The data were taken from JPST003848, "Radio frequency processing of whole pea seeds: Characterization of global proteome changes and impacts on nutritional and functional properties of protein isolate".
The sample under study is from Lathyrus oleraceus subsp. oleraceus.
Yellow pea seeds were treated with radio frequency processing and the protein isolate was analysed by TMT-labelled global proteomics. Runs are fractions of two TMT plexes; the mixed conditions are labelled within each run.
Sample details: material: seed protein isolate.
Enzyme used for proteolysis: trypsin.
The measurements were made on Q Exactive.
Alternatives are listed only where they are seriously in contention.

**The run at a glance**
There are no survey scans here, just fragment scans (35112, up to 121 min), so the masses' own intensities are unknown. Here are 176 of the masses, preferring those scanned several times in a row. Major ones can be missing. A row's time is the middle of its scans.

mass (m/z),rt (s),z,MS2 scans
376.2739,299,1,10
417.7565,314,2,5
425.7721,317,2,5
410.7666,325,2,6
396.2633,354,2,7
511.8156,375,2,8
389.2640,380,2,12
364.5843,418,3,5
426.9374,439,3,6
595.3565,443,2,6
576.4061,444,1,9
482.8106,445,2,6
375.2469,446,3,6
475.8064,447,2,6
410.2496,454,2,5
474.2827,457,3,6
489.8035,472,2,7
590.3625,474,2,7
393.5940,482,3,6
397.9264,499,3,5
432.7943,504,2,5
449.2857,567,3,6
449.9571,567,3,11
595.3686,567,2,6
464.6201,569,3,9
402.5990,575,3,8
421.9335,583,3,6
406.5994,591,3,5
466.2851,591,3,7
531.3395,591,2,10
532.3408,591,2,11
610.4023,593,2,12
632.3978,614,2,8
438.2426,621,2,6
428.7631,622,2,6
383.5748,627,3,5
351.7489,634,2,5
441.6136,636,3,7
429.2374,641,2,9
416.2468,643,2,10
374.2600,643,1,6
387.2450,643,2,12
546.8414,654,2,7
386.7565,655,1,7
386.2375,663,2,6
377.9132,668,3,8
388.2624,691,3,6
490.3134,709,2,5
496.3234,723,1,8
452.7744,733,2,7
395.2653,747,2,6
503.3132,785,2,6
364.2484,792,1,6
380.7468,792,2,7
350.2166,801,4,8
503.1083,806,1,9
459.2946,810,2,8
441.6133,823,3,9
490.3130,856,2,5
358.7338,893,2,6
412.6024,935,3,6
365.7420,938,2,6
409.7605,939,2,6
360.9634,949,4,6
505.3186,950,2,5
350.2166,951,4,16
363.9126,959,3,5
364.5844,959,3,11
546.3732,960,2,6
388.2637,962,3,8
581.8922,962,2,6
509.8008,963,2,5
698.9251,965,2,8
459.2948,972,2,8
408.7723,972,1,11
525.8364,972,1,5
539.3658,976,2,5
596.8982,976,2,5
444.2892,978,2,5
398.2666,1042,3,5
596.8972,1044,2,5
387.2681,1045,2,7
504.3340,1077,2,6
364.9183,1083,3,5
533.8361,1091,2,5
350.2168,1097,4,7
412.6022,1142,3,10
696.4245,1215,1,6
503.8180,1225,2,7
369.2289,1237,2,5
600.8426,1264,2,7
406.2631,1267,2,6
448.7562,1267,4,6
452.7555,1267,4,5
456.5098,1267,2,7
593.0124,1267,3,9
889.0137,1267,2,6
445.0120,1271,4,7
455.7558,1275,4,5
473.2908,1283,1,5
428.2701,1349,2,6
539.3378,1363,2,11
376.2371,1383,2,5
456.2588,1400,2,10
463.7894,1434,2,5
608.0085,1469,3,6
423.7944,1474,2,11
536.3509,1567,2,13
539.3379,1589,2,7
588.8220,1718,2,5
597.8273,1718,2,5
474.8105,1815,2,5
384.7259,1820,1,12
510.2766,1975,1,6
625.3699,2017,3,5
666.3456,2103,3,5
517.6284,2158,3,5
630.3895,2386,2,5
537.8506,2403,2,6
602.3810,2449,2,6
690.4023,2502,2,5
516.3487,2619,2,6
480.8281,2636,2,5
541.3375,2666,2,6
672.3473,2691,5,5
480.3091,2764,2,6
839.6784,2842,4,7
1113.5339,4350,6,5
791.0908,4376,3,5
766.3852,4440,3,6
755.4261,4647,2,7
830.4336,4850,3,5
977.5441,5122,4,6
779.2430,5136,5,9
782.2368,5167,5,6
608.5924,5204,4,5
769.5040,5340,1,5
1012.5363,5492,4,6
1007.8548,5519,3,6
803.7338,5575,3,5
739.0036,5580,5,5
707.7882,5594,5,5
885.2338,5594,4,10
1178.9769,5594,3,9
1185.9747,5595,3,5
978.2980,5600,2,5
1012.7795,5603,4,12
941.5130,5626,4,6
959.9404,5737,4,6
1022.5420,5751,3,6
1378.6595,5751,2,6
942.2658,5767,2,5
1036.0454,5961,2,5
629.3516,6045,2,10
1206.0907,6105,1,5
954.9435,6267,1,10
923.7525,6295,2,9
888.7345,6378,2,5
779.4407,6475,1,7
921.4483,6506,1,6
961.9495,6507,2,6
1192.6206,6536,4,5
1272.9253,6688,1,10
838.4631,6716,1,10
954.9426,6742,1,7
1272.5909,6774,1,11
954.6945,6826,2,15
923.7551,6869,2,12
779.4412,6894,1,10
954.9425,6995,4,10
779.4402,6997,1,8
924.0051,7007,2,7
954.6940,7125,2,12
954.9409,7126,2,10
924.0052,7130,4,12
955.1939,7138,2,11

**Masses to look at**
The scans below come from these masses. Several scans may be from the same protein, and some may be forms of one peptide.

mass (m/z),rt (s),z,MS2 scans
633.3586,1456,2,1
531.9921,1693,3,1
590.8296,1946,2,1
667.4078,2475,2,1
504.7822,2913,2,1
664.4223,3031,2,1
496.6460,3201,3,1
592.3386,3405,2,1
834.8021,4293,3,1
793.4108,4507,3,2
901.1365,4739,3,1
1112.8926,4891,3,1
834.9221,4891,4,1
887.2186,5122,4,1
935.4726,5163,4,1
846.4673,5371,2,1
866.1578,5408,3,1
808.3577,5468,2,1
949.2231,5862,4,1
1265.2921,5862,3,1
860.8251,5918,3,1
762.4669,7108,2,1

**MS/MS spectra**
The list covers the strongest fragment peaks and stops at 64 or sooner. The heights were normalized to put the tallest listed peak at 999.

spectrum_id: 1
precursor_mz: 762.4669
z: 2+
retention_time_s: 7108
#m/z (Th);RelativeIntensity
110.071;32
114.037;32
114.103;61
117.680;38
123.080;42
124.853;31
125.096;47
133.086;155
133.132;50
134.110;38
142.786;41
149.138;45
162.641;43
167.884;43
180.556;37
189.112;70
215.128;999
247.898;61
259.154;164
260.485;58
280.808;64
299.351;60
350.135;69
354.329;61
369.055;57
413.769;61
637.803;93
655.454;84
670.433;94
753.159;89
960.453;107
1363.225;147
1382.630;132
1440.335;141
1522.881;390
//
Peak labels: no assignments
Call: unidentified

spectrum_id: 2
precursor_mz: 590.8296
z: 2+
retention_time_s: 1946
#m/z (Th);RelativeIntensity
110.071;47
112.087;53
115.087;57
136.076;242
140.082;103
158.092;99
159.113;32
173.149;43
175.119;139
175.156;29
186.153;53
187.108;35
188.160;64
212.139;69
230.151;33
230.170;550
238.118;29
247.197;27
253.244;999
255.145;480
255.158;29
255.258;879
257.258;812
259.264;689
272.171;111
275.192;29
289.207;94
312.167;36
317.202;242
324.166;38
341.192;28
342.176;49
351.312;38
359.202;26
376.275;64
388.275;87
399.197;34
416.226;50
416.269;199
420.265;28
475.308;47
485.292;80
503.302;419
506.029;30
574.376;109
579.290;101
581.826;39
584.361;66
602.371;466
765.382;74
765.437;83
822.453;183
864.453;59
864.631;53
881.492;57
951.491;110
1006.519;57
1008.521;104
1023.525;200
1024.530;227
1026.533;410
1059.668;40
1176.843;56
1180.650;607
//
Peak labels: imm R-NH3 at 112.087 | imm Y at 136.076 | y_1-NH3 at 158.092 | y_1 at 175.119 | cleaved tag at 230.170 | y_2-NH3 at 255.145 | y_2 at 272.171 | a_1 at 289.207 | b_1 at 317.202 | y_3-H2O at 341.192 | y_3-NH3 at 342.176 | y_3 at 359.202 | a_2 at 388.275 | y_4-NH3 at 399.197 | y_4 at 416.226 | b_2 at 416.269 | a_3 at 475.308 | b_3-H2O at 485.292 | b_3 at 503.302 | a_4 at 574.376 | y_5 at 579.290 | parent-H2O^2 at 581.826 | b_4-H2O at 584.361 | b_4 at 602.371 | y_7 at 765.382 | b_5 at 765.437 | b_6 at 822.453 | y_8 at 864.453 | parent at 1180.650
Call: [TMT6plex]-SVSVYGSPR
Chance of being right: 99%
From: ATP-dependent (S)-NAD(P)H-hydrate dehydratase (KIW84_014939, A0A9D5H090)

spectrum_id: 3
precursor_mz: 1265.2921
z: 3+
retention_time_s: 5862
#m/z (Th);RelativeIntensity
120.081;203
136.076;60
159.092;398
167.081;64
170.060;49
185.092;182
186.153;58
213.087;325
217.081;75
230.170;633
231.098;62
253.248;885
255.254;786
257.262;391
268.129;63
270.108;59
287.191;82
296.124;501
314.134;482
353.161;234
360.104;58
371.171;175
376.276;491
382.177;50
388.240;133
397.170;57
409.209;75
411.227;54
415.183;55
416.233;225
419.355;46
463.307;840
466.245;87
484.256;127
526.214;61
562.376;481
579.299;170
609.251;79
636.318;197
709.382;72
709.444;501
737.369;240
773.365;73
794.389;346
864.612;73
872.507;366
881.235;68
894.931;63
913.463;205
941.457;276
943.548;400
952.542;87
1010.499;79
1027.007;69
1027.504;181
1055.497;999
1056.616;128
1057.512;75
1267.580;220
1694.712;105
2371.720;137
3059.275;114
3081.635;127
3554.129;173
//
Peak labels: imm F at 120.081 | imm Y at 136.076 | imm W at 159.092 | int. PS-H2O at 167.081 | int. PS at 185.092 | int. PD at 213.087 | int. DT at 217.081 | cleaved tag at 230.170 | int. TE at 231.098 | b_1 at 287.191 | int. PDT-H2O at 296.124 | int. PDT at 314.134 | int. PSW-H2O at 353.161 | int. EDD at 360.104 | int. PSW at 371.171 | y_1 at 376.276 | int. AYF at 382.177 | a_2 at 388.240 | int. TPDT at 415.183 | b_2 at 416.233 | y_2 at 463.307 | int. LPSW at 484.256 | int. PDTPD at 526.214 | y_3 at 562.376 | b_3 at 579.299 | b_4 at 636.318 | y_4 at 709.444 | b_5 at 737.369 | b_6 at 794.389 | y_5 at 872.507 | a_7 at 913.463 | b_7 at 941.457 | y_6 at 943.548 | a_8 at 1027.504 | b_8 at 1055.497 | b_10 at 1267.580
Call: [TMT6plex]-GEYGTGFNPDTPDTLPSWLTEDDLAYFVSK[TMT6plex]
Chance of being right: 99%
From: soluble epoxide hydrolase (KIW84_030581, A0A9D4XQU0)

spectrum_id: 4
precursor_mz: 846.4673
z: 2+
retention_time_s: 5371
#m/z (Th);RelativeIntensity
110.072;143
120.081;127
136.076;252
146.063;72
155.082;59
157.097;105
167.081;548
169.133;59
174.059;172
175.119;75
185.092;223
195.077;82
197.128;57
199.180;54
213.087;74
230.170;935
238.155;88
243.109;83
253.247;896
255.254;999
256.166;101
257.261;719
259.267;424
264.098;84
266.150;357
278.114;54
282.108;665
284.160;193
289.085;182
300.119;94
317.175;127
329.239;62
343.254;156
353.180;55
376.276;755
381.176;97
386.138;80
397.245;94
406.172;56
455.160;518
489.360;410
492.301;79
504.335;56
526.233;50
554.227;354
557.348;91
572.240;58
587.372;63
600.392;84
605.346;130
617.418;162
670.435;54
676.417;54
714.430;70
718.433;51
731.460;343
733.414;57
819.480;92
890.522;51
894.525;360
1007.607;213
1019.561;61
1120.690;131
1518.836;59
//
Peak labels: imm Y at 136.076 | a_1 at 146.063 | b_1 at 174.059 | cleaved tag at 230.170 | int. PSV-H2O at 266.150 | int. DPS-H2O at 282.108 | int. PSV at 284.160 | b_2 at 289.085 | int. DPS at 300.119 | y_1 at 376.276 | b_3 at 386.138 | int. PSVL at 397.245 | int. YNQ at 406.172 | b_4-H2O at 455.160 | y_2 at 489.360 | b_5-H2O at 554.227 | b_5 at 572.240 | y_3-NH3 at 600.392 | y_3 at 617.418 | y_4-NH3 at 714.430 | y_4 at 731.460 | y_5 at 894.525 | y_6 at 1007.607 | y_7 at 1120.690
Call: [Acetyl]-MDPSVLLYNQLK[TMT6plex]
Chance of being right: 99%
From: 2-dehydro-3-deoxyphosphooctonate aldolase (KDSA, O50044)
Probable co-eluting peptide: [TMT6plex]-FLDLTAEETSDLWLTAQK[TMT6plex] [z=3] - y_2 at 504.335 | b_3 at 605.346 | y_4 at 676.417 | b_4 at 718.433 | b_5 at 819.480 | b_6 at 890.522 | b_7 at 1019.561

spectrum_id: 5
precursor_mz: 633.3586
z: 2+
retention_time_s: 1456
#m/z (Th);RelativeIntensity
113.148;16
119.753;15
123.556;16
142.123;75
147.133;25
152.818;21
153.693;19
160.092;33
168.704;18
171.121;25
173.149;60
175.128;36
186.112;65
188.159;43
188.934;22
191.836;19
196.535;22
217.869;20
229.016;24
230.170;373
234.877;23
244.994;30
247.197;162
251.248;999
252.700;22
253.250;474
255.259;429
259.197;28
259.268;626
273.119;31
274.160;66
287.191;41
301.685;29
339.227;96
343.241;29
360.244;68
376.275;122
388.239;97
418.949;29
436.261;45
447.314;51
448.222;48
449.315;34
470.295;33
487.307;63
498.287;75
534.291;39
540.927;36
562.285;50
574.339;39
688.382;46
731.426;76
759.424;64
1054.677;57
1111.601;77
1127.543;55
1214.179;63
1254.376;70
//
Peak labels: no assignments
Call: unassigned

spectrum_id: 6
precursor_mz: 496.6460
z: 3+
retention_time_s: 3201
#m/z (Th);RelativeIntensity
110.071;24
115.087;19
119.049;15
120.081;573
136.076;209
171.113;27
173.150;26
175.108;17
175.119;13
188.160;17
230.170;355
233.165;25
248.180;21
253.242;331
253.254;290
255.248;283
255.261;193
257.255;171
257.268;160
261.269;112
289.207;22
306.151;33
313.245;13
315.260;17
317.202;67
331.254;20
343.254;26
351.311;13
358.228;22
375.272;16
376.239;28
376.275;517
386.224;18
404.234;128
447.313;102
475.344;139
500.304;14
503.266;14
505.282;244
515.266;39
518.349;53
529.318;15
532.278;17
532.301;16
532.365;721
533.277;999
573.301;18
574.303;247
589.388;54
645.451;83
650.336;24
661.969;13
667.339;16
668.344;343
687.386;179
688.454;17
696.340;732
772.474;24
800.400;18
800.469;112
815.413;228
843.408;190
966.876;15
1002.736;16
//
Peak labels: cleaved tag at 230.170 | b_1 at 358.228 | y_1 at 376.275 | y_2 at 447.313 | y_3 at 518.349 | b_3 at 574.303 | y_4 at 589.388 | b_4 at 687.386 | y_5 at 688.454 | a_5 at 772.474 | b_5 at 800.469
Call: [TMT6plex]-QTDLLVAAAK[TMT6plex]
Chance of being right: 99%
From: 2-dehydro-3-deoxyphosphooctonate aldolase (KDSA, O50044)

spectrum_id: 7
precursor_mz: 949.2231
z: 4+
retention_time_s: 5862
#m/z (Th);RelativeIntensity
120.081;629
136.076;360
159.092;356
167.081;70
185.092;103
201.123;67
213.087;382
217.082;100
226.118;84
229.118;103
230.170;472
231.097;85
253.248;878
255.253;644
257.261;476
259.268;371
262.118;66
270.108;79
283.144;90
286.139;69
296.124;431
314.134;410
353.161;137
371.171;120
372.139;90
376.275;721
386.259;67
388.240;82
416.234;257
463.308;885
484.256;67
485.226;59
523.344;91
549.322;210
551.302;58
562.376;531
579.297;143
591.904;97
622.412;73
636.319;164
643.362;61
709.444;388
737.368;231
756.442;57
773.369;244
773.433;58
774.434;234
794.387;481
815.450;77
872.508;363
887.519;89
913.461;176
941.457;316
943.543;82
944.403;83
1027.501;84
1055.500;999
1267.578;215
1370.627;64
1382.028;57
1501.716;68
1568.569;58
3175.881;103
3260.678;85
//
Same neutral mass as scan 3, at another charge and at about the same time. The peaks in common include scan 3's b_8, b_10, y_1, y_2, y_3, y_4, y_5 and y_6.
Peak labels: imm F at 120.081 | imm Y at 136.076 | imm W at 159.092 | int. PS-H2O at 167.081 | int. PS at 185.092 | int. DL-CO at 201.123 | int. PD at 213.087 | int. DT at 217.082 | int. DL at 229.118 | cleaved tag at 230.170 | int. TE at 231.097 | int. FN at 262.118 | int. PDT-H2O at 296.124 | int. PDT at 314.134 | int. PSW-H2O at 353.161 | int. PSW at 371.171 | y_1 at 376.275 | a_2 at 388.240 | b_2 at 416.234 | y_2 at 463.308 | int. LPSW at 484.256 | a_3 at 551.302 | y_3 at 562.376 | b_3 at 579.297 | b_4 at 636.319 | y_4 at 709.444 | b_5 at 737.368 | b_6 at 794.387 | y_5 at 872.508 | a_7 at 913.461 | b_7 at 941.457 | y_6 at 943.543 | a_8 at 1027.501 | b_8 at 1055.500 | b_10 at 1267.578
Call: [TMT6plex]-GEYGTGFNPDTPDTLPSWLTEDDLAYFVSK[TMT6plex]
Chance of being right: 90%
From: soluble epoxide hydrolase (KIW84_030581, A0A9D4XQU0)

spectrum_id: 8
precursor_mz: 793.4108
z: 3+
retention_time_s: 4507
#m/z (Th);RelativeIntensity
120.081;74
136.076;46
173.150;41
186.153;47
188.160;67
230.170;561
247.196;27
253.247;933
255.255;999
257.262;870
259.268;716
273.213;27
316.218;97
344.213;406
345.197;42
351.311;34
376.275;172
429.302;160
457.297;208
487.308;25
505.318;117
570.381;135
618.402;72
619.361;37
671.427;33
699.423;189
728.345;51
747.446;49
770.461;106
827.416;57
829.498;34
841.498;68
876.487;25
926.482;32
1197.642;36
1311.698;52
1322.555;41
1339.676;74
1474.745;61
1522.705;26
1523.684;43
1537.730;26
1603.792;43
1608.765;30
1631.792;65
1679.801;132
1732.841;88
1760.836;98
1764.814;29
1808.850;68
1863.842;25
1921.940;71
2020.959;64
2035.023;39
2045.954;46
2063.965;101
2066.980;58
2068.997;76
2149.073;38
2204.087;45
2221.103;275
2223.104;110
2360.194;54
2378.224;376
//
Peak labels: imm F at 120.081 | imm Y at 136.076 | cleaved tag at 230.170 | y_1 at 376.275 | y_2-H2O at 487.308 | y_2 at 505.318 | y_3 at 618.402 | y_4 at 747.446 | y_5 at 876.487 | b_9 at 1339.676 | b_11 at 1631.792 | parent at 2378.224
Call: [+229.1629]-VETNLRC[+45.9877]FTYEELEK[+229.1629]
Chance of being right: 90%
From: Receptor-like serine/threonine-protein kinase (KIW84_046161, A0A9D4XMD4)

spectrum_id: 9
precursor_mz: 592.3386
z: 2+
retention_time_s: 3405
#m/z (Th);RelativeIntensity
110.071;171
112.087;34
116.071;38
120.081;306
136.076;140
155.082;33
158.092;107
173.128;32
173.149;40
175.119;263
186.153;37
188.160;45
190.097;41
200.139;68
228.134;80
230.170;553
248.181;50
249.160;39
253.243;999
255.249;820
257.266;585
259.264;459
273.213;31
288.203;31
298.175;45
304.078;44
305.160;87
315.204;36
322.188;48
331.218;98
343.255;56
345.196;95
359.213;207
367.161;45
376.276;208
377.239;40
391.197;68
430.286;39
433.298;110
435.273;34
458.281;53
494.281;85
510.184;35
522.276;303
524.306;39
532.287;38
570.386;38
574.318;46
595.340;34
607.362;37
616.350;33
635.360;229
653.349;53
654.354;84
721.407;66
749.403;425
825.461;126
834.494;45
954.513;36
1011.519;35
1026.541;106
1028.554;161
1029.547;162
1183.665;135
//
Peak labels: imm R-NH3 at 112.087 | imm F at 120.081 | imm Y at 136.076 | y_1-NH3 at 158.092 | y_1 at 175.119 | cleaved tag at 230.170 | y_2-NH3 at 305.160 | y_2 at 322.188 | a_1 at 331.218 | b_1 at 359.213 | int. YIN at 391.197 | y_3 at 435.273 | a_2 at 494.281 | b_2 at 522.276 | y_4-NH3 at 532.287 | a_3 at 607.362 | b_3 at 635.360 | a_4 at 721.407 | b_4 at 749.403 | y_6 at 825.461 | parent at 1183.665
Call: [TMT6plex]-EYINIFR
Chance of being right: 98%
From: Sucrose-phosphatase (KIW84_062492, A0A9D4W606)

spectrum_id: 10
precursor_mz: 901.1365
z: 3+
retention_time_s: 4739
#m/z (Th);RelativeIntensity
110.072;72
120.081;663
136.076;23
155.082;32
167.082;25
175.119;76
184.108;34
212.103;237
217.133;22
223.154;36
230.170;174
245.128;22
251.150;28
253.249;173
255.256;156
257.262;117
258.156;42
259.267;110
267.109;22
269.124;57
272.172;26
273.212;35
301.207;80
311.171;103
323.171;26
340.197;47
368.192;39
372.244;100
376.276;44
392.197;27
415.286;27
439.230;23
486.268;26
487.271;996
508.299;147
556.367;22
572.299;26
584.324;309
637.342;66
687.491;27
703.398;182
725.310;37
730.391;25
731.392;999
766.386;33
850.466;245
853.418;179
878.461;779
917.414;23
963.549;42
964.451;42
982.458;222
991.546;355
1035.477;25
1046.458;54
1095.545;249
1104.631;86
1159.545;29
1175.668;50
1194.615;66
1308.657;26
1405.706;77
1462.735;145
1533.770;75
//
Peak labels: imm H at 110.072 | imm F at 120.081 | int. GP at 155.082 | y_1 at 175.119 | int. PN-CO at 184.108 | int. PN at 212.103 | int. PF-CO at 217.133 | int. HI-CO at 223.154 | cleaved tag at 230.170 | int. PF at 245.128 | int. HI at 251.150 | y_2-CH4SO at 258.156 | int. EH at 267.109 | int. GPN at 269.124 | a_1 at 273.212 | b_1 at 301.207 | int. PNV at 311.171 | int. GPNV at 368.192 | b_2 at 372.244 | int. PFF at 392.197 | b_3 at 487.271 | y_4-CH4SO at 508.299 | y_4 at 572.299 | b_4 at 584.324 | y_5-CH4SO at 637.342 | a_5 at 703.398 | b_5 at 731.392 | y_6-CH4SO at 766.386 | a_6 at 850.466 | y_7-CH4SO at 853.418 | b_6 at 878.461 | y_7 at 917.414 | a_7 at 963.549 | y_8-CH4SO at 982.458 | b_7 at 991.546 | y_8 at 1046.458 | y_9-CH4SO at 1095.545 | b_8 at 1104.631 | y_9 at 1159.545 | b_9 at 1175.668 | y_10-CH4SO at 1194.615 | y_11-CH4SO at 1308.657 | y_12-CH4SO at 1405.706 | y_13-CH4SO at 1462.735 | y_14-CH4SO at 1533.770
Call: [TMT6plex]-AADPFFLLAGPNVIESEEHIM[Oxidation]R
Chance of being right: 99%
From: 2-dehydro-3-deoxyphosphooctonate aldolase (KDSA, O50044)

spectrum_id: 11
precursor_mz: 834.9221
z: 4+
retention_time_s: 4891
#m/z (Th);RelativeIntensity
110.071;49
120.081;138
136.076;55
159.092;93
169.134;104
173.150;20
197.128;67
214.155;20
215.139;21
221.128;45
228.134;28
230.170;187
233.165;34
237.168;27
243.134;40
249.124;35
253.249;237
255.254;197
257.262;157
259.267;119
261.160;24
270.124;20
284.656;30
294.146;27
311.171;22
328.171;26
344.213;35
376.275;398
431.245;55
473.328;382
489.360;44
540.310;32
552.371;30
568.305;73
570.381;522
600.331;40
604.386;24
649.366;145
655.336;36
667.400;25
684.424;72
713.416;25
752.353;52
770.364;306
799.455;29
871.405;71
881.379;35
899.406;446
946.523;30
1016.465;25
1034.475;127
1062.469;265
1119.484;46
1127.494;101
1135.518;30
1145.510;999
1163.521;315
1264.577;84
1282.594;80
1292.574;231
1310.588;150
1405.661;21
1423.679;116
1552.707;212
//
Peak labels: imm H at 110.071 | imm F at 120.081 | imm Y at 136.076 | imm W at 159.092 | int. PV-CO at 169.134 | int. PV at 197.128 | int. LE-CO at 215.139 | int. TF-CO at 221.128 | int. LN at 228.134 | cleaved tag at 230.170 | int. FL-CO at 233.165 | y_2^2 at 237.168 | int. LE at 243.134 | int. TF at 249.124 | int. FL at 261.160 | b_3^2 at 284.656 | int. NPV at 311.171 | b_4^2 at 328.171 | y_1 at 376.275 | b_2 at 431.245 | y_2 at 473.328 | a_3 at 540.310 | y_3-H2O at 552.371 | b_3 at 568.305 | y_3 at 570.381 | b_4 at 655.336 | y_4-NH3 at 667.400 | y_4 at 684.424 | b_5-H2O at 752.353 | b_5 at 770.364 | y_5 at 799.455 | a_6 at 871.405 | b_6 at 899.406 | y_6 at 946.523 | a_7 at 1034.475 | b_7 at 1062.469 | a_8 at 1135.518 | b_8-H2O at 1145.510 | b_8 at 1163.521 | a_9 at 1282.594 | b_9-H2O at 1292.574 | b_9 at 1310.588 | b_10-H2O at 1405.661 | b_10 at 1423.679 | b_11 at 1552.707
Call: [TMT6plex]-SNHSDEYTFLELNPVQWTFDNPPK[TMT6plex]
Chance of being right: 99%
From: Protein DJ-1 B (KIW84_056706, A0A9D4X3Y5)

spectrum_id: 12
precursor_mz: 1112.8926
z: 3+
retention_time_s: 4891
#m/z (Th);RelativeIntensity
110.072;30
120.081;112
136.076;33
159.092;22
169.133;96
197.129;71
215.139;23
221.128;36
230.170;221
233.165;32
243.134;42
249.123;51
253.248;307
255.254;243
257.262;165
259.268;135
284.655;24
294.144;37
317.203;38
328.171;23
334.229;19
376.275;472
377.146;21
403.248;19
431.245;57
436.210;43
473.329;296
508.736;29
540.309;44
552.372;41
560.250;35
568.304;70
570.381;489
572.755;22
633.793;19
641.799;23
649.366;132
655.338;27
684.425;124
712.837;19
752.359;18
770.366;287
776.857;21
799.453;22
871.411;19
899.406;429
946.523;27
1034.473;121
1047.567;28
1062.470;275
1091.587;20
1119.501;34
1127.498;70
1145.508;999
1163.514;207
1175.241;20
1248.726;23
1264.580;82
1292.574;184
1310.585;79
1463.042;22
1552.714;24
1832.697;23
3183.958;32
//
The same neutral mass as scan 11, in a different charge state and at about the same time. Recurring here: that scan's b_9, b_11, y_1, y_2, y_3, y_4, y_5 and y_6.
Peak labels: imm H at 110.072 | imm F at 120.081 | imm Y at 136.076 | imm W at 159.092 | int. PV-CO at 169.133 | int. PV at 197.129 | int. LE-CO at 215.139 | int. TF-CO at 221.128 | cleaved tag at 230.170 | int. LE at 243.134 | int. TF at 249.123 | b_3^2 at 284.655 | b_1 at 317.203 | b_4^2 at 328.171 | y_1 at 376.275 | int. FDN at 377.146 | a_2 at 403.248 | b_2 at 431.245 | y_2 at 473.329 | a_3 at 540.309 | y_3-H2O at 552.372 | b_3 at 568.304 | y_3 at 570.381 | b_4 at 655.338 | y_4 at 684.425 | b_5-H2O at 752.359 | b_5 at 770.366 | b_11^2 at 776.857 | y_5 at 799.453 | a_6 at 871.411 | b_6 at 899.406 | y_6 at 946.523 | a_7 at 1034.473 | y_7 at 1047.567 | b_7 at 1062.470 | b_8-H2O at 1145.508 | b_8 at 1163.514 | b_9-H2O at 1292.574 | b_9 at 1310.585 | b_11 at 1552.714
Call: [TMT6plex]-SNHSDEYTFLELNPVQWTFDNPPK[TMT6plex]
Chance of being right: 99%
From: Protein DJ-1 B (KIW84_056706, A0A9D4X3Y5)

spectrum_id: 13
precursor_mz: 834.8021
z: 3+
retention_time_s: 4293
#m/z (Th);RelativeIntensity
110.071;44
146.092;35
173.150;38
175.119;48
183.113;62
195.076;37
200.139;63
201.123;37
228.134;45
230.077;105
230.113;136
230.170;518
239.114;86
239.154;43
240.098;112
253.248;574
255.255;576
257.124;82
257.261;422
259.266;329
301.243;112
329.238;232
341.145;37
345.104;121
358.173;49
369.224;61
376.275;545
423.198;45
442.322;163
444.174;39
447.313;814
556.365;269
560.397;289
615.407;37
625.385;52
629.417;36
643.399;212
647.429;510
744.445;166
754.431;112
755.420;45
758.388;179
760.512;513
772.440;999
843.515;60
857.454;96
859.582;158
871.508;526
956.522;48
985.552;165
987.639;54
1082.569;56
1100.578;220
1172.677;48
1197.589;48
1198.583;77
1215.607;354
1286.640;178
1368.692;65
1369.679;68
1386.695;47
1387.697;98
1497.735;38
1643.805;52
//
Peak labels: int. LS-H2O at 183.113 | int. LN-CO at 200.139 | int. LS at 201.123 | int. LN at 228.134 | int. ND at 230.077 | int. TQ at 230.113 | cleaved tag at 230.170 | int. QQ at 257.124 | a_1 at 301.243 | b_1 at 329.238 | int. NDD at 345.104 | int. TQQ at 358.173 | y_1 at 376.275 | b_2 at 442.322 | int. VNDD at 444.174 | y_2 at 447.313 | b_3 at 556.365 | y_3 at 560.397 | a_4 at 615.407 | b_4-H2O at 625.385 | y_4-H2O at 629.417 | b_4 at 643.399 | y_4 at 647.429 | a_5 at 744.445 | b_5-H2O at 754.431 | b_5-NH3 at 755.420 | y_5 at 760.512 | b_5 at 772.440 | a_6 at 843.515 | y_6 at 859.582 | b_6 at 871.508 | b_7 at 985.552 | y_7 at 987.639 | b_8-H2O at 1082.569 | b_8 at 1100.578 | b_9-H2O at 1197.589 | b_9-NH3 at 1198.583 | b_9 at 1215.607 | b_10 at 1286.640 | b_11-H2O at 1369.679 | b_11 at 1387.697 | b_12-H2O at 1497.735 | b_13 at 1643.805
Call: [TMT6plex]-VLNSEVNDDATQQVLSLAK[TMT6plex]
Chance of being right: 99%
From: ATP-dependent (S)-NAD(P)H-hydrate dehydratase (KIW84_014939, A0A9D5H090)

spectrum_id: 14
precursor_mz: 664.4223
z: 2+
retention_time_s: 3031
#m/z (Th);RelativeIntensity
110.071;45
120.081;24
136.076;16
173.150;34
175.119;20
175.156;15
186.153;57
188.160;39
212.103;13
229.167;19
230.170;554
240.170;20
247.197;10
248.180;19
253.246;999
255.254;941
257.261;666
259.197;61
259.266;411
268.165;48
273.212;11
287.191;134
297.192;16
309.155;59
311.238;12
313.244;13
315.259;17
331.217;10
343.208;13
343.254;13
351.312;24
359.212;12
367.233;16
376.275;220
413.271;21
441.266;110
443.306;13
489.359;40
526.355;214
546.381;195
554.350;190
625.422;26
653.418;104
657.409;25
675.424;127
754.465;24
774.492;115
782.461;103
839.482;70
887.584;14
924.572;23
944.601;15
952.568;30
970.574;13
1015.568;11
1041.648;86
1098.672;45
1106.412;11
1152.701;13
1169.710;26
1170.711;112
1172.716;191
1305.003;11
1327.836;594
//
Peak labels: cleaved tag at 230.170 | a_1 at 259.197 | int. PGI at 268.165 | b_1 at 287.191 | int. PGIV at 367.233 | y_1 at 376.275 | a_3 at 413.271 | b_3 at 441.266 | y_2 at 489.359 | a_4 at 526.355 | y_3 at 546.381 | b_4 at 554.350 | a_5 at 625.422 | b_5 at 653.418 | y_4-H2O at 657.409 | y_4 at 675.424 | a_6 at 754.465 | y_5 at 774.492 | b_6 at 782.461 | b_7 at 839.482 | y_6 at 887.584 | a_8 at 924.572 | y_7 at 944.601 | b_8 at 952.568 | y_8 at 1041.648 | parent at 1327.836
Call: [TMT6plex]-GPGIVEGLK[TMT6plex]
Chance of being right: 99%
From: 2-dehydro-3-deoxyphosphooctonate aldolase (KDSA, O50044)

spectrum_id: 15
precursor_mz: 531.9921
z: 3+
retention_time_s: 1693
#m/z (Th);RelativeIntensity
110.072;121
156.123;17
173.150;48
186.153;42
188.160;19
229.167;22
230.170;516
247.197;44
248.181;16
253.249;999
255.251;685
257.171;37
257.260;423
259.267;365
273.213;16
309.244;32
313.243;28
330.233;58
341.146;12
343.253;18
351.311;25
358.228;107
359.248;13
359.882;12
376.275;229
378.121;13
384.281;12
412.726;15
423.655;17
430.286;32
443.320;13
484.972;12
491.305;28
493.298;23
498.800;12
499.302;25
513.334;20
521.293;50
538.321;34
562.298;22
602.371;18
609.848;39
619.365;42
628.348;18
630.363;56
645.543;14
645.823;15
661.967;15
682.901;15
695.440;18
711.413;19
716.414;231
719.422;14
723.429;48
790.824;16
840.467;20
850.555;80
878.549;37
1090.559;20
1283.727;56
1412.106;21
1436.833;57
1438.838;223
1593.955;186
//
Peak labels: cleaved tag at 230.170 | a_1 at 330.233 | b_1 at 358.228 | y_1-NH3 at 359.248 | y_1 at 376.275 | y_2 at 491.305 | a_2 at 493.298 | b_2 at 521.293 | b_6^2 at 609.848 | y_3 at 619.365 | y_4 at 716.414 | a_3 at 850.555 | b_3 at 878.549 | parent at 1593.955
Call: [TMT6plex]-QYK[TMT6plex]PQDK[TMT6plex]
Chance of being right: 95%
From: Glycosyltransferase (KIW84_073258, A0A9D4ZWD0)

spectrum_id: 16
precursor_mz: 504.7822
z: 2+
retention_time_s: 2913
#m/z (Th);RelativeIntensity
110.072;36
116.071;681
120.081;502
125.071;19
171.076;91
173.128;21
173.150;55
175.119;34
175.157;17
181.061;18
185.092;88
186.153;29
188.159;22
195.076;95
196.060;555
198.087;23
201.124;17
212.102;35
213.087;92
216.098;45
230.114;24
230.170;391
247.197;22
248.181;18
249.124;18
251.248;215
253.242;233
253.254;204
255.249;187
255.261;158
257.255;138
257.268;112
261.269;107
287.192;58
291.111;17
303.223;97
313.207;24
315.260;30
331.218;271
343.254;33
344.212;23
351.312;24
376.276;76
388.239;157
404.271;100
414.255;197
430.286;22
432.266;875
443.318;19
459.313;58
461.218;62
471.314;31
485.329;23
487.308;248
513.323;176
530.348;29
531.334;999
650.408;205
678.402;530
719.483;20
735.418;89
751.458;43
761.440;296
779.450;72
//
Peak labels: y_1 at 116.071 | imm F at 120.081 | int. TV-CO at 173.128 | int. TN-H2O at 198.087 | int. TV at 201.124 | y_2-H2O at 212.102 | y_2-NH3 at 213.087 | int. TN at 216.098 | y_2 at 230.114 | cleaved tag at 230.170 | int. FT at 249.124 | a_1 at 303.223 | b_1 at 331.218 | a_2 at 404.271 | b_2-H2O at 414.255 | b_2 at 432.266 | b_3-H2O at 513.323 | b_3 at 531.334 | a_4 at 650.408 | b_4 at 678.402 | a_5 at 751.458 | b_5-H2O at 761.440 | b_5 at 779.450
Call: [TMT6plex]-TTVFTNP
Chance of being right: 99%
From: Protein DJ-1 B (KIW84_056706, A0A9D4X3Y5)

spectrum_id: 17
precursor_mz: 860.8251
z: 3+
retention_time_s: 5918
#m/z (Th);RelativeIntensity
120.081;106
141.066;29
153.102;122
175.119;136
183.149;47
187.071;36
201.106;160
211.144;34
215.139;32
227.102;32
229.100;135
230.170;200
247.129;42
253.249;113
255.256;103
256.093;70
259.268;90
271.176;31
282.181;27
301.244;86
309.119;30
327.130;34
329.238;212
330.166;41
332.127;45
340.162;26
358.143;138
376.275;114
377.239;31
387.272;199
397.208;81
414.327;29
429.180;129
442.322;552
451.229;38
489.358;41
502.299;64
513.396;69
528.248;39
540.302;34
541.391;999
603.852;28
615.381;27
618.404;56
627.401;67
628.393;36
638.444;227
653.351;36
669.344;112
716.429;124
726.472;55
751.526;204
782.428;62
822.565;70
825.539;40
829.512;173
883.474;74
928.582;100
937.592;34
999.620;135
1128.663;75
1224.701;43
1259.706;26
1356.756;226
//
Peak labels: y_1 at 175.119 | int. PI-CO at 183.149 | int. AD at 187.071 | int. PM-CO at 201.106 | int. PI at 211.144 | int. IT at 215.139 | int. EP at 227.102 | int. PM at 229.100 | cleaved tag at 230.170 | y_2-NH3 at 271.176 | int. PIA at 282.181 | a_1 at 301.244 | b_1 at 329.238 | int. TID at 330.166 | int. MEA at 332.127 | int. EPM at 358.143 | y_3 at 387.272 | int. PIAD at 397.208 | a_2 at 414.327 | int. PMEA at 429.180 | b_2 at 442.322 | y_4 at 502.299 | a_3 at 513.396 | int. PMEAV at 528.248 | b_3 at 541.391 | y_5 at 615.381 | b_4 at 638.444 | y_6 at 716.429 | b_5 at 751.526 | b_6 at 822.565 | y_7 at 829.512 | y_8 at 928.582 | b_7 at 937.592 | y_9 at 999.620 | y_10 at 1128.663 | b_10 at 1224.701 | y_11 at 1259.706 | y_12 at 1356.756
Call: [TMT6plex]-VLVPIADGTEPMEAVITIDVLR
Chance of being right: 99%
From: Protein DJ-1 B (KIW84_056706, A0A9D4X3Y5)

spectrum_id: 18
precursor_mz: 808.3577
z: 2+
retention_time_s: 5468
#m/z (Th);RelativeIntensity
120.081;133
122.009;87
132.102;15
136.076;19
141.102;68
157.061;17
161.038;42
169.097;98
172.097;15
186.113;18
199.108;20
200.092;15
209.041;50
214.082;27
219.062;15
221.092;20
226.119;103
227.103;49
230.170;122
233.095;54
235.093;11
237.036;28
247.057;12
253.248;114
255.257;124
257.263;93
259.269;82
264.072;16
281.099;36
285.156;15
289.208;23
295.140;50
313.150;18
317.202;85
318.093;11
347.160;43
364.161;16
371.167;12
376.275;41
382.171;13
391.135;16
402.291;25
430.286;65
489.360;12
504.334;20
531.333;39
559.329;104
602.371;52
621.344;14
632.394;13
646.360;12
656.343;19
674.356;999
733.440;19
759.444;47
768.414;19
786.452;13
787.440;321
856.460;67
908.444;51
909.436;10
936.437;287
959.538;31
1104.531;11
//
Peak labels: y_1 at 132.102 | int. PA-CO at 141.102 | int. PA at 169.097 | int. SC[+45.9877]-CO at 209.041 | int. C[+45.9877]P-CO at 219.062 | int. PAG at 226.119 | cleaved tag at 230.170 | int. SC[+45.9877] at 237.036 | int. C[+45.9877]P at 247.057 | y_2 at 281.099 | a_1 at 289.208 | int. PAGS at 313.150 | b_1 at 317.202 | int. C[+45.9877]PA at 318.093 | a_2 at 402.291 | b_2 at 430.286 | a_3 at 531.333 | b_3 at 559.329 | a_4 at 646.360 | b_4-H2O at 656.343 | b_4 at 674.356 | a_5 at 759.444 | b_5 at 787.440 | a_6 at 908.444 | b_6 at 936.437 | b_8 at 1104.531
Call: [+229.1629]-SLEDIC[+45.9877]PAGSSC[+45.9877]L
Chance of being right: 90%
From: ATP-dependent (S)-NAD(P)H-hydrate dehydratase (KIW84_014939, A0A9D5H090)

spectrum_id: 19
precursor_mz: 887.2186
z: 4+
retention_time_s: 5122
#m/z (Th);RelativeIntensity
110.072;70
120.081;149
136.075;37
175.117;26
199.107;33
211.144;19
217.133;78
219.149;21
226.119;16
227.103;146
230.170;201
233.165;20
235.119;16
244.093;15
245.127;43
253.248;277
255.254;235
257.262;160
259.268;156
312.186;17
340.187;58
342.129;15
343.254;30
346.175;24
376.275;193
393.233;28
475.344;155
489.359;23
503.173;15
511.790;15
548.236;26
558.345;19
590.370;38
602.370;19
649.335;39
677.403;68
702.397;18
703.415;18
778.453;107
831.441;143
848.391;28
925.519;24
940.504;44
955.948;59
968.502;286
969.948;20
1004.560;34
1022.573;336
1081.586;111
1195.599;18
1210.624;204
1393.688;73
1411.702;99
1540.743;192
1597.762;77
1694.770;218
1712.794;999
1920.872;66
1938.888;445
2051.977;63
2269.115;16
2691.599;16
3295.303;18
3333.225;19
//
Peak labels: imm H at 110.072 | imm F at 120.081 | int. PE-CO at 199.107 | int. IP at 211.144 | int. PF-CO at 217.133 | int. PE at 227.103 | cleaved tag at 230.170 | int. NE at 244.093 | int. PF at 245.127 | int. PEL at 340.187 | int. DPE at 342.129 | b_1 at 343.254 | int. PFT at 346.175 | y_1 at 376.275 | y_2 at 475.344 | y_7^2 at 511.790 | int. PFTSD at 548.236 | b_3 at 558.345 | y_3 at 590.370 | b_10^2 at 649.335 | y_4 at 677.403 | b_5 at 702.397 | y_5 at 778.453 | b_6 at 831.441 | b_14-NH3^2 at 848.391 | y_6 at 925.519 | a_7 at 940.504 | b_7 at 968.502 | b_16^2 at 969.948 | y_7-H2O at 1004.560 | y_7 at 1022.573 | b_8 at 1081.586 | b_9 at 1210.624 | b_11-H2O at 1393.688 | b_11 at 1411.702 | b_12 at 1540.743 | b_13 at 1597.762 | b_14-H2O at 1694.770 | b_14 at 1712.794 | b_16-H2O at 1920.872 | b_16 at 1938.888 | b_17 at 2051.977
Call: [TMT6plex]-LNTSGEHLESNEGDPELLVFIPFTSDVK[TMT6plex]
Chance of being right: 99%
From: PITH domain-containing protein (KIW84_015153, A0A9D5H072)

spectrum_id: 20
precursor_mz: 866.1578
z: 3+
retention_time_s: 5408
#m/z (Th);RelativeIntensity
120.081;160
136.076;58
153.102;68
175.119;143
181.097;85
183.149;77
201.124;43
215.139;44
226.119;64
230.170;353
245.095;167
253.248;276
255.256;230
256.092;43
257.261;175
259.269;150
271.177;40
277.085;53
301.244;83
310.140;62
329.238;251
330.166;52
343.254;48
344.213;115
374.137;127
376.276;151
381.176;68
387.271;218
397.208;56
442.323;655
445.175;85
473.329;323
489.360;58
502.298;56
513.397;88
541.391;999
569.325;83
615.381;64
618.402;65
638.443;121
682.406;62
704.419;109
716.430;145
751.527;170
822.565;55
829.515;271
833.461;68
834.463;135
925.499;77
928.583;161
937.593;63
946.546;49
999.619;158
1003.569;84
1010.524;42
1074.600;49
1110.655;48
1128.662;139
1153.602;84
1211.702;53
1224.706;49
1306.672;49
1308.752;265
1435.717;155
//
Compared with scan 17, the neutral mass is about 16.00 Da heavier. Shared peaks include that scan's y_3, y_4, y_5, y_6, y_7, y_8, y_9 and y_10.
Peak labels: y_1 at 175.119 | int. IT at 215.139 | cleaved tag at 230.170 | int. PM[Oxidation] at 245.095 | y_2-NH3 at 271.177 | int. M[Oxidation]E at 277.085 | a_1 at 301.244 | b_1 at 329.238 | int. TID at 330.166 | int. EPM[Oxidation] at 374.137 | y_3 at 387.271 | int. PIAD at 397.208 | b_2 at 442.323 | int. PM[Oxidation]EA at 445.175 | y_4 at 502.298 | a_3 at 513.397 | b_3 at 541.391 | y_5 at 615.381 | b_4 at 638.443 | y_6 at 716.430 | b_5 at 751.527 | b_6 at 822.565 | y_7 at 829.515 | y_8 at 928.583 | b_7 at 937.593 | y_9 at 999.619 | y_10-H2O at 1110.655 | y_10 at 1128.662 | y_11-CH4SO at 1211.702 | b_10 at 1224.706 | y_12-CH4SO at 1308.752
Call: [TMT6plex]-VLVPIADGTEPM[Oxidation]EAVITIDVLR
Chance of being right: 99%
From: Protein DJ-1 B (KIW84_056706, A0A9D4X3Y5)

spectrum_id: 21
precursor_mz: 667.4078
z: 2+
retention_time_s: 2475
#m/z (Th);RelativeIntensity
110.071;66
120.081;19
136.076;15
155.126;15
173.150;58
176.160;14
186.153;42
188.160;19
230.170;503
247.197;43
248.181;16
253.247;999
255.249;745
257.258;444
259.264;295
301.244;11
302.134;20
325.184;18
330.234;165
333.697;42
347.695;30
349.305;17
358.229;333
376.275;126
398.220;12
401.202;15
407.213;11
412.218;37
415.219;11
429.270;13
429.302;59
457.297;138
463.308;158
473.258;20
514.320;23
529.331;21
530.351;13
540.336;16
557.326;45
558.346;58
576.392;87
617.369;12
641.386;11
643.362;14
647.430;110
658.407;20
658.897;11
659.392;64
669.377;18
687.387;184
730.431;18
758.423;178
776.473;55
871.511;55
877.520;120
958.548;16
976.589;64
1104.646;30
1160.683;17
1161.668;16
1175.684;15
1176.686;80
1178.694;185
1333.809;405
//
Peak labels: cleaved tag at 230.170 | int. TEA at 302.134 | a_1 at 330.234 | b_1 at 358.229 | y_1 at 376.275 | int. VTEA at 401.202 | int. TEAL at 415.219 | a_2 at 429.302 | b_2 at 457.297 | y_2 at 463.308 | a_3 at 530.351 | b_3-H2O at 540.336 | b_3 at 558.346 | y_3 at 576.392 | y_4 at 647.430 | parent-H2O^2 at 658.407 | parent-NH3^2 at 658.897 | a_4 at 659.392 | b_4-H2O at 669.377 | b_4 at 687.387 | a_5 at 730.431 | b_5 at 758.423 | y_5 at 776.473 | b_6 at 871.511 | y_6 at 877.520 | b_7 at 958.548 | y_7 at 976.589 | parent at 1333.809
Call: [TMT6plex]-QVTEALSK[TMT6plex]
Chance of being right: 99%
From: Sucrose-phosphatase (KIW84_062492, A0A9D4W606)

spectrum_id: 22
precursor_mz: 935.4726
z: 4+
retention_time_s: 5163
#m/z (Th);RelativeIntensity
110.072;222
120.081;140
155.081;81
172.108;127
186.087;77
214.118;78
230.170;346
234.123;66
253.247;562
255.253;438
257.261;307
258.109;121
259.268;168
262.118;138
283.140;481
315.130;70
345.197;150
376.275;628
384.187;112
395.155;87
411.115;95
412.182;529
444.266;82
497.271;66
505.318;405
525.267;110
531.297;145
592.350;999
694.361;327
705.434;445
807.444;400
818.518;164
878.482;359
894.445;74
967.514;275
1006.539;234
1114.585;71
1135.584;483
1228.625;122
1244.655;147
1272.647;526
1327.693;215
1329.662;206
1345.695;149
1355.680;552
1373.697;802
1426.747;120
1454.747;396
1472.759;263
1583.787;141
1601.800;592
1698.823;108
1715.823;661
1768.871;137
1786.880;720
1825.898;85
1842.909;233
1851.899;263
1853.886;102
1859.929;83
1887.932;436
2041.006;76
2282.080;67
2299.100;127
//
Peak labels: imm H at 110.072 | imm F at 120.081 | int. PG at 155.081 | int. NA at 186.087 | int. VN at 214.118 | cleaved tag at 230.170 | int. NF-CO at 234.123 | int. QE at 258.109 | int. NF at 262.118 | int. PGQ at 283.140 | int. ENA at 315.130 | b_1 at 345.197 | y_1 at 376.275 | int. NATP at 384.187 | int. NFC[+45.9877] at 411.115 | int. PGQE at 412.182 | b_2 at 444.266 | y_2 at 505.318 | int. PGQEI at 525.267 | b_3 at 531.297 | y_3 at 592.350 | b_4 at 694.361 | y_4 at 705.434 | b_5 at 807.444 | y_5 at 818.518 | b_6 at 878.482 | y_6 at 967.514 | b_7 at 1006.539 | y_7 at 1114.585 | b_8 at 1135.584 | y_8 at 1228.625 | b_9 at 1272.647 | y_9 at 1327.693 | a_10 at 1345.695 | b_10-H2O at 1355.680 | b_10 at 1373.697 | b_11-H2O at 1454.747 | b_11 at 1472.759 | b_12-H2O at 1583.787 | b_12 at 1601.800 | b_13-NH3 at 1698.823 | b_14-H2O at 1768.871 | b_14 at 1786.880 | a_15 at 1859.929 | b_15 at 1887.932 | b_19-NH3 at 2282.080 | b_19 at 2299.100
Call: [+229.1629]-DVSYIAQEHTVENATPGQEIVNFC[+45.9877]LLSEK[+229.1629]
Chance of being right: 90%
From: Sucrose-phosphatase (KIW84_062492, A0A9D4W606)

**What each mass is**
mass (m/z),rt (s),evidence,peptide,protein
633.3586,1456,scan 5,no label,-
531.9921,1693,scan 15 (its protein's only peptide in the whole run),[TMT6plex]-QYK[TMT6plex]PQDK[TMT6plex],Glycosyltransferase (A0A9D4ZWD0) (rests on one peptide)
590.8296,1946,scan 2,[TMT6plex]-SVSVYGSPR,ATP-dependent (S)-NAD(P)H-hydrate dehydratase (A0A9D5H090)
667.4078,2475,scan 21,[TMT6plex]-QVTEALSK[TMT6plex],Sucrose-phosphatase (A0A9D4W606)
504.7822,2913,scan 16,[TMT6plex]-TTVFTNP,Protein DJ-1 B (A0A9D4X3Y5)
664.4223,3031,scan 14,[TMT6plex]-GPGIVEGLK[TMT6plex],KDSA
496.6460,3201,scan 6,[TMT6plex]-QTDLLVAAAK[TMT6plex],KDSA
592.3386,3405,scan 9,[TMT6plex]-EYINIFR,Sucrose-phosphatase (A0A9D4W606)
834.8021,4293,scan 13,[TMT6plex]-VLNSEVNDDATQQVLSLAK[TMT6plex],ATP-dependent (S)-NAD(P)H-hydrate dehydratase (A0A9D5H090)
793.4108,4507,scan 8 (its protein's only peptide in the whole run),[+229.1629]-VETNLRC[+45.9877]FTYEELEK[+229.1629],Receptor-like serine/threonine-protein kinase (A0A9D4XMD4) (rests on one peptide)
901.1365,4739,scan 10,[TMT6plex]-AADPFFLLAGPNVIESEEHIM[Oxidation]R,KDSA
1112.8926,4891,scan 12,[TMT6plex]-SNHSDEYTFLELNPVQWTFDNPPK[TMT6plex],Protein DJ-1 B (A0A9D4X3Y5)
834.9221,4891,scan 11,[TMT6plex]-SNHSDEYTFLELNPVQWTFDNPPK[TMT6plex],Protein DJ-1 B (A0A9D4X3Y5)
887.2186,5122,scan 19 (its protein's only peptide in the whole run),[TMT6plex]-LNTSGEHLESNEGDPELLVFIPFTSDVK[TMT6plex],PITH domain-containing protein (A0A9D5H072) (rests on one peptide)
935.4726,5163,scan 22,[+229.1629]-DVSYIAQEHTVENATPGQEIVNFC[+45.9877]LLSEK[+229.1629],Sucrose-phosphatase (A0A9D4W606)
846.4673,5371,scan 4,[Acetyl]-MDPSVLLYNQLK[TMT6plex],KDSA
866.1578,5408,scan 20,[TMT6plex]-VLVPIADGTEPM[Oxidation]EAVITIDVLR,Protein DJ-1 B (A0A9D4X3Y5)
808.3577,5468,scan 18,[+229.1629]-SLEDIC[+45.9877]PAGSSC[+45.9877]L,ATP-dependent (S)-NAD(P)H-hydrate dehydratase (A0A9D5H090)
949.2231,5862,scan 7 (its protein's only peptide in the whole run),[TMT6plex]-GEYGTGFNPDTPDTLPSWLTEDDLAYFVSK[TMT6plex],soluble epoxide hydrolase (A0A9D4XQU0) (rests on one peptide)
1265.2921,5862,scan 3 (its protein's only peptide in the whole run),[TMT6plex]-GEYGTGFNPDTPDTLPSWLTEDDLAYFVSK[TMT6plex],soluble epoxide hydrolase (A0A9D4XQU0) (rests on one peptide)
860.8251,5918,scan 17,[TMT6plex]-VLVPIADGTEPMEAVITIDVLR,Protein DJ-1 B (A0A9D4X3Y5)
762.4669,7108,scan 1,no label,-

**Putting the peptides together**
- Scans 2, 13 and 18: 3 peptides of ATP-dependent (S)-NAD(P)H-hydrate dehydratase (KIW84_014939, A0A9D5H090). These scans cover residues 237-255, 279-287 and 364-376 of its 376 residues.
- Scans 4, 6, 10 and 14: 4 peptides of 2-dehydro-3-deoxyphosphooctonate aldolase (KDSA, O50044). These scans cover residues 1-34, 69-77 and 119-128 of its 290 residues.
- Scans 9, 21 and 22: 3 peptides of Sucrose-phosphatase (KIW84_062492, A0A9D4W606). These scans cover residues 141-148, 269-297 and 335-341 of its 419 residues.
- Scans 11, 12, 16, 17 and 20: 3 peptides of Protein DJ-1 B (KIW84_056706, A0A9D4X3Y5). These scans cover residues 51-72, 232-255 and 431-437 of its 437 residues.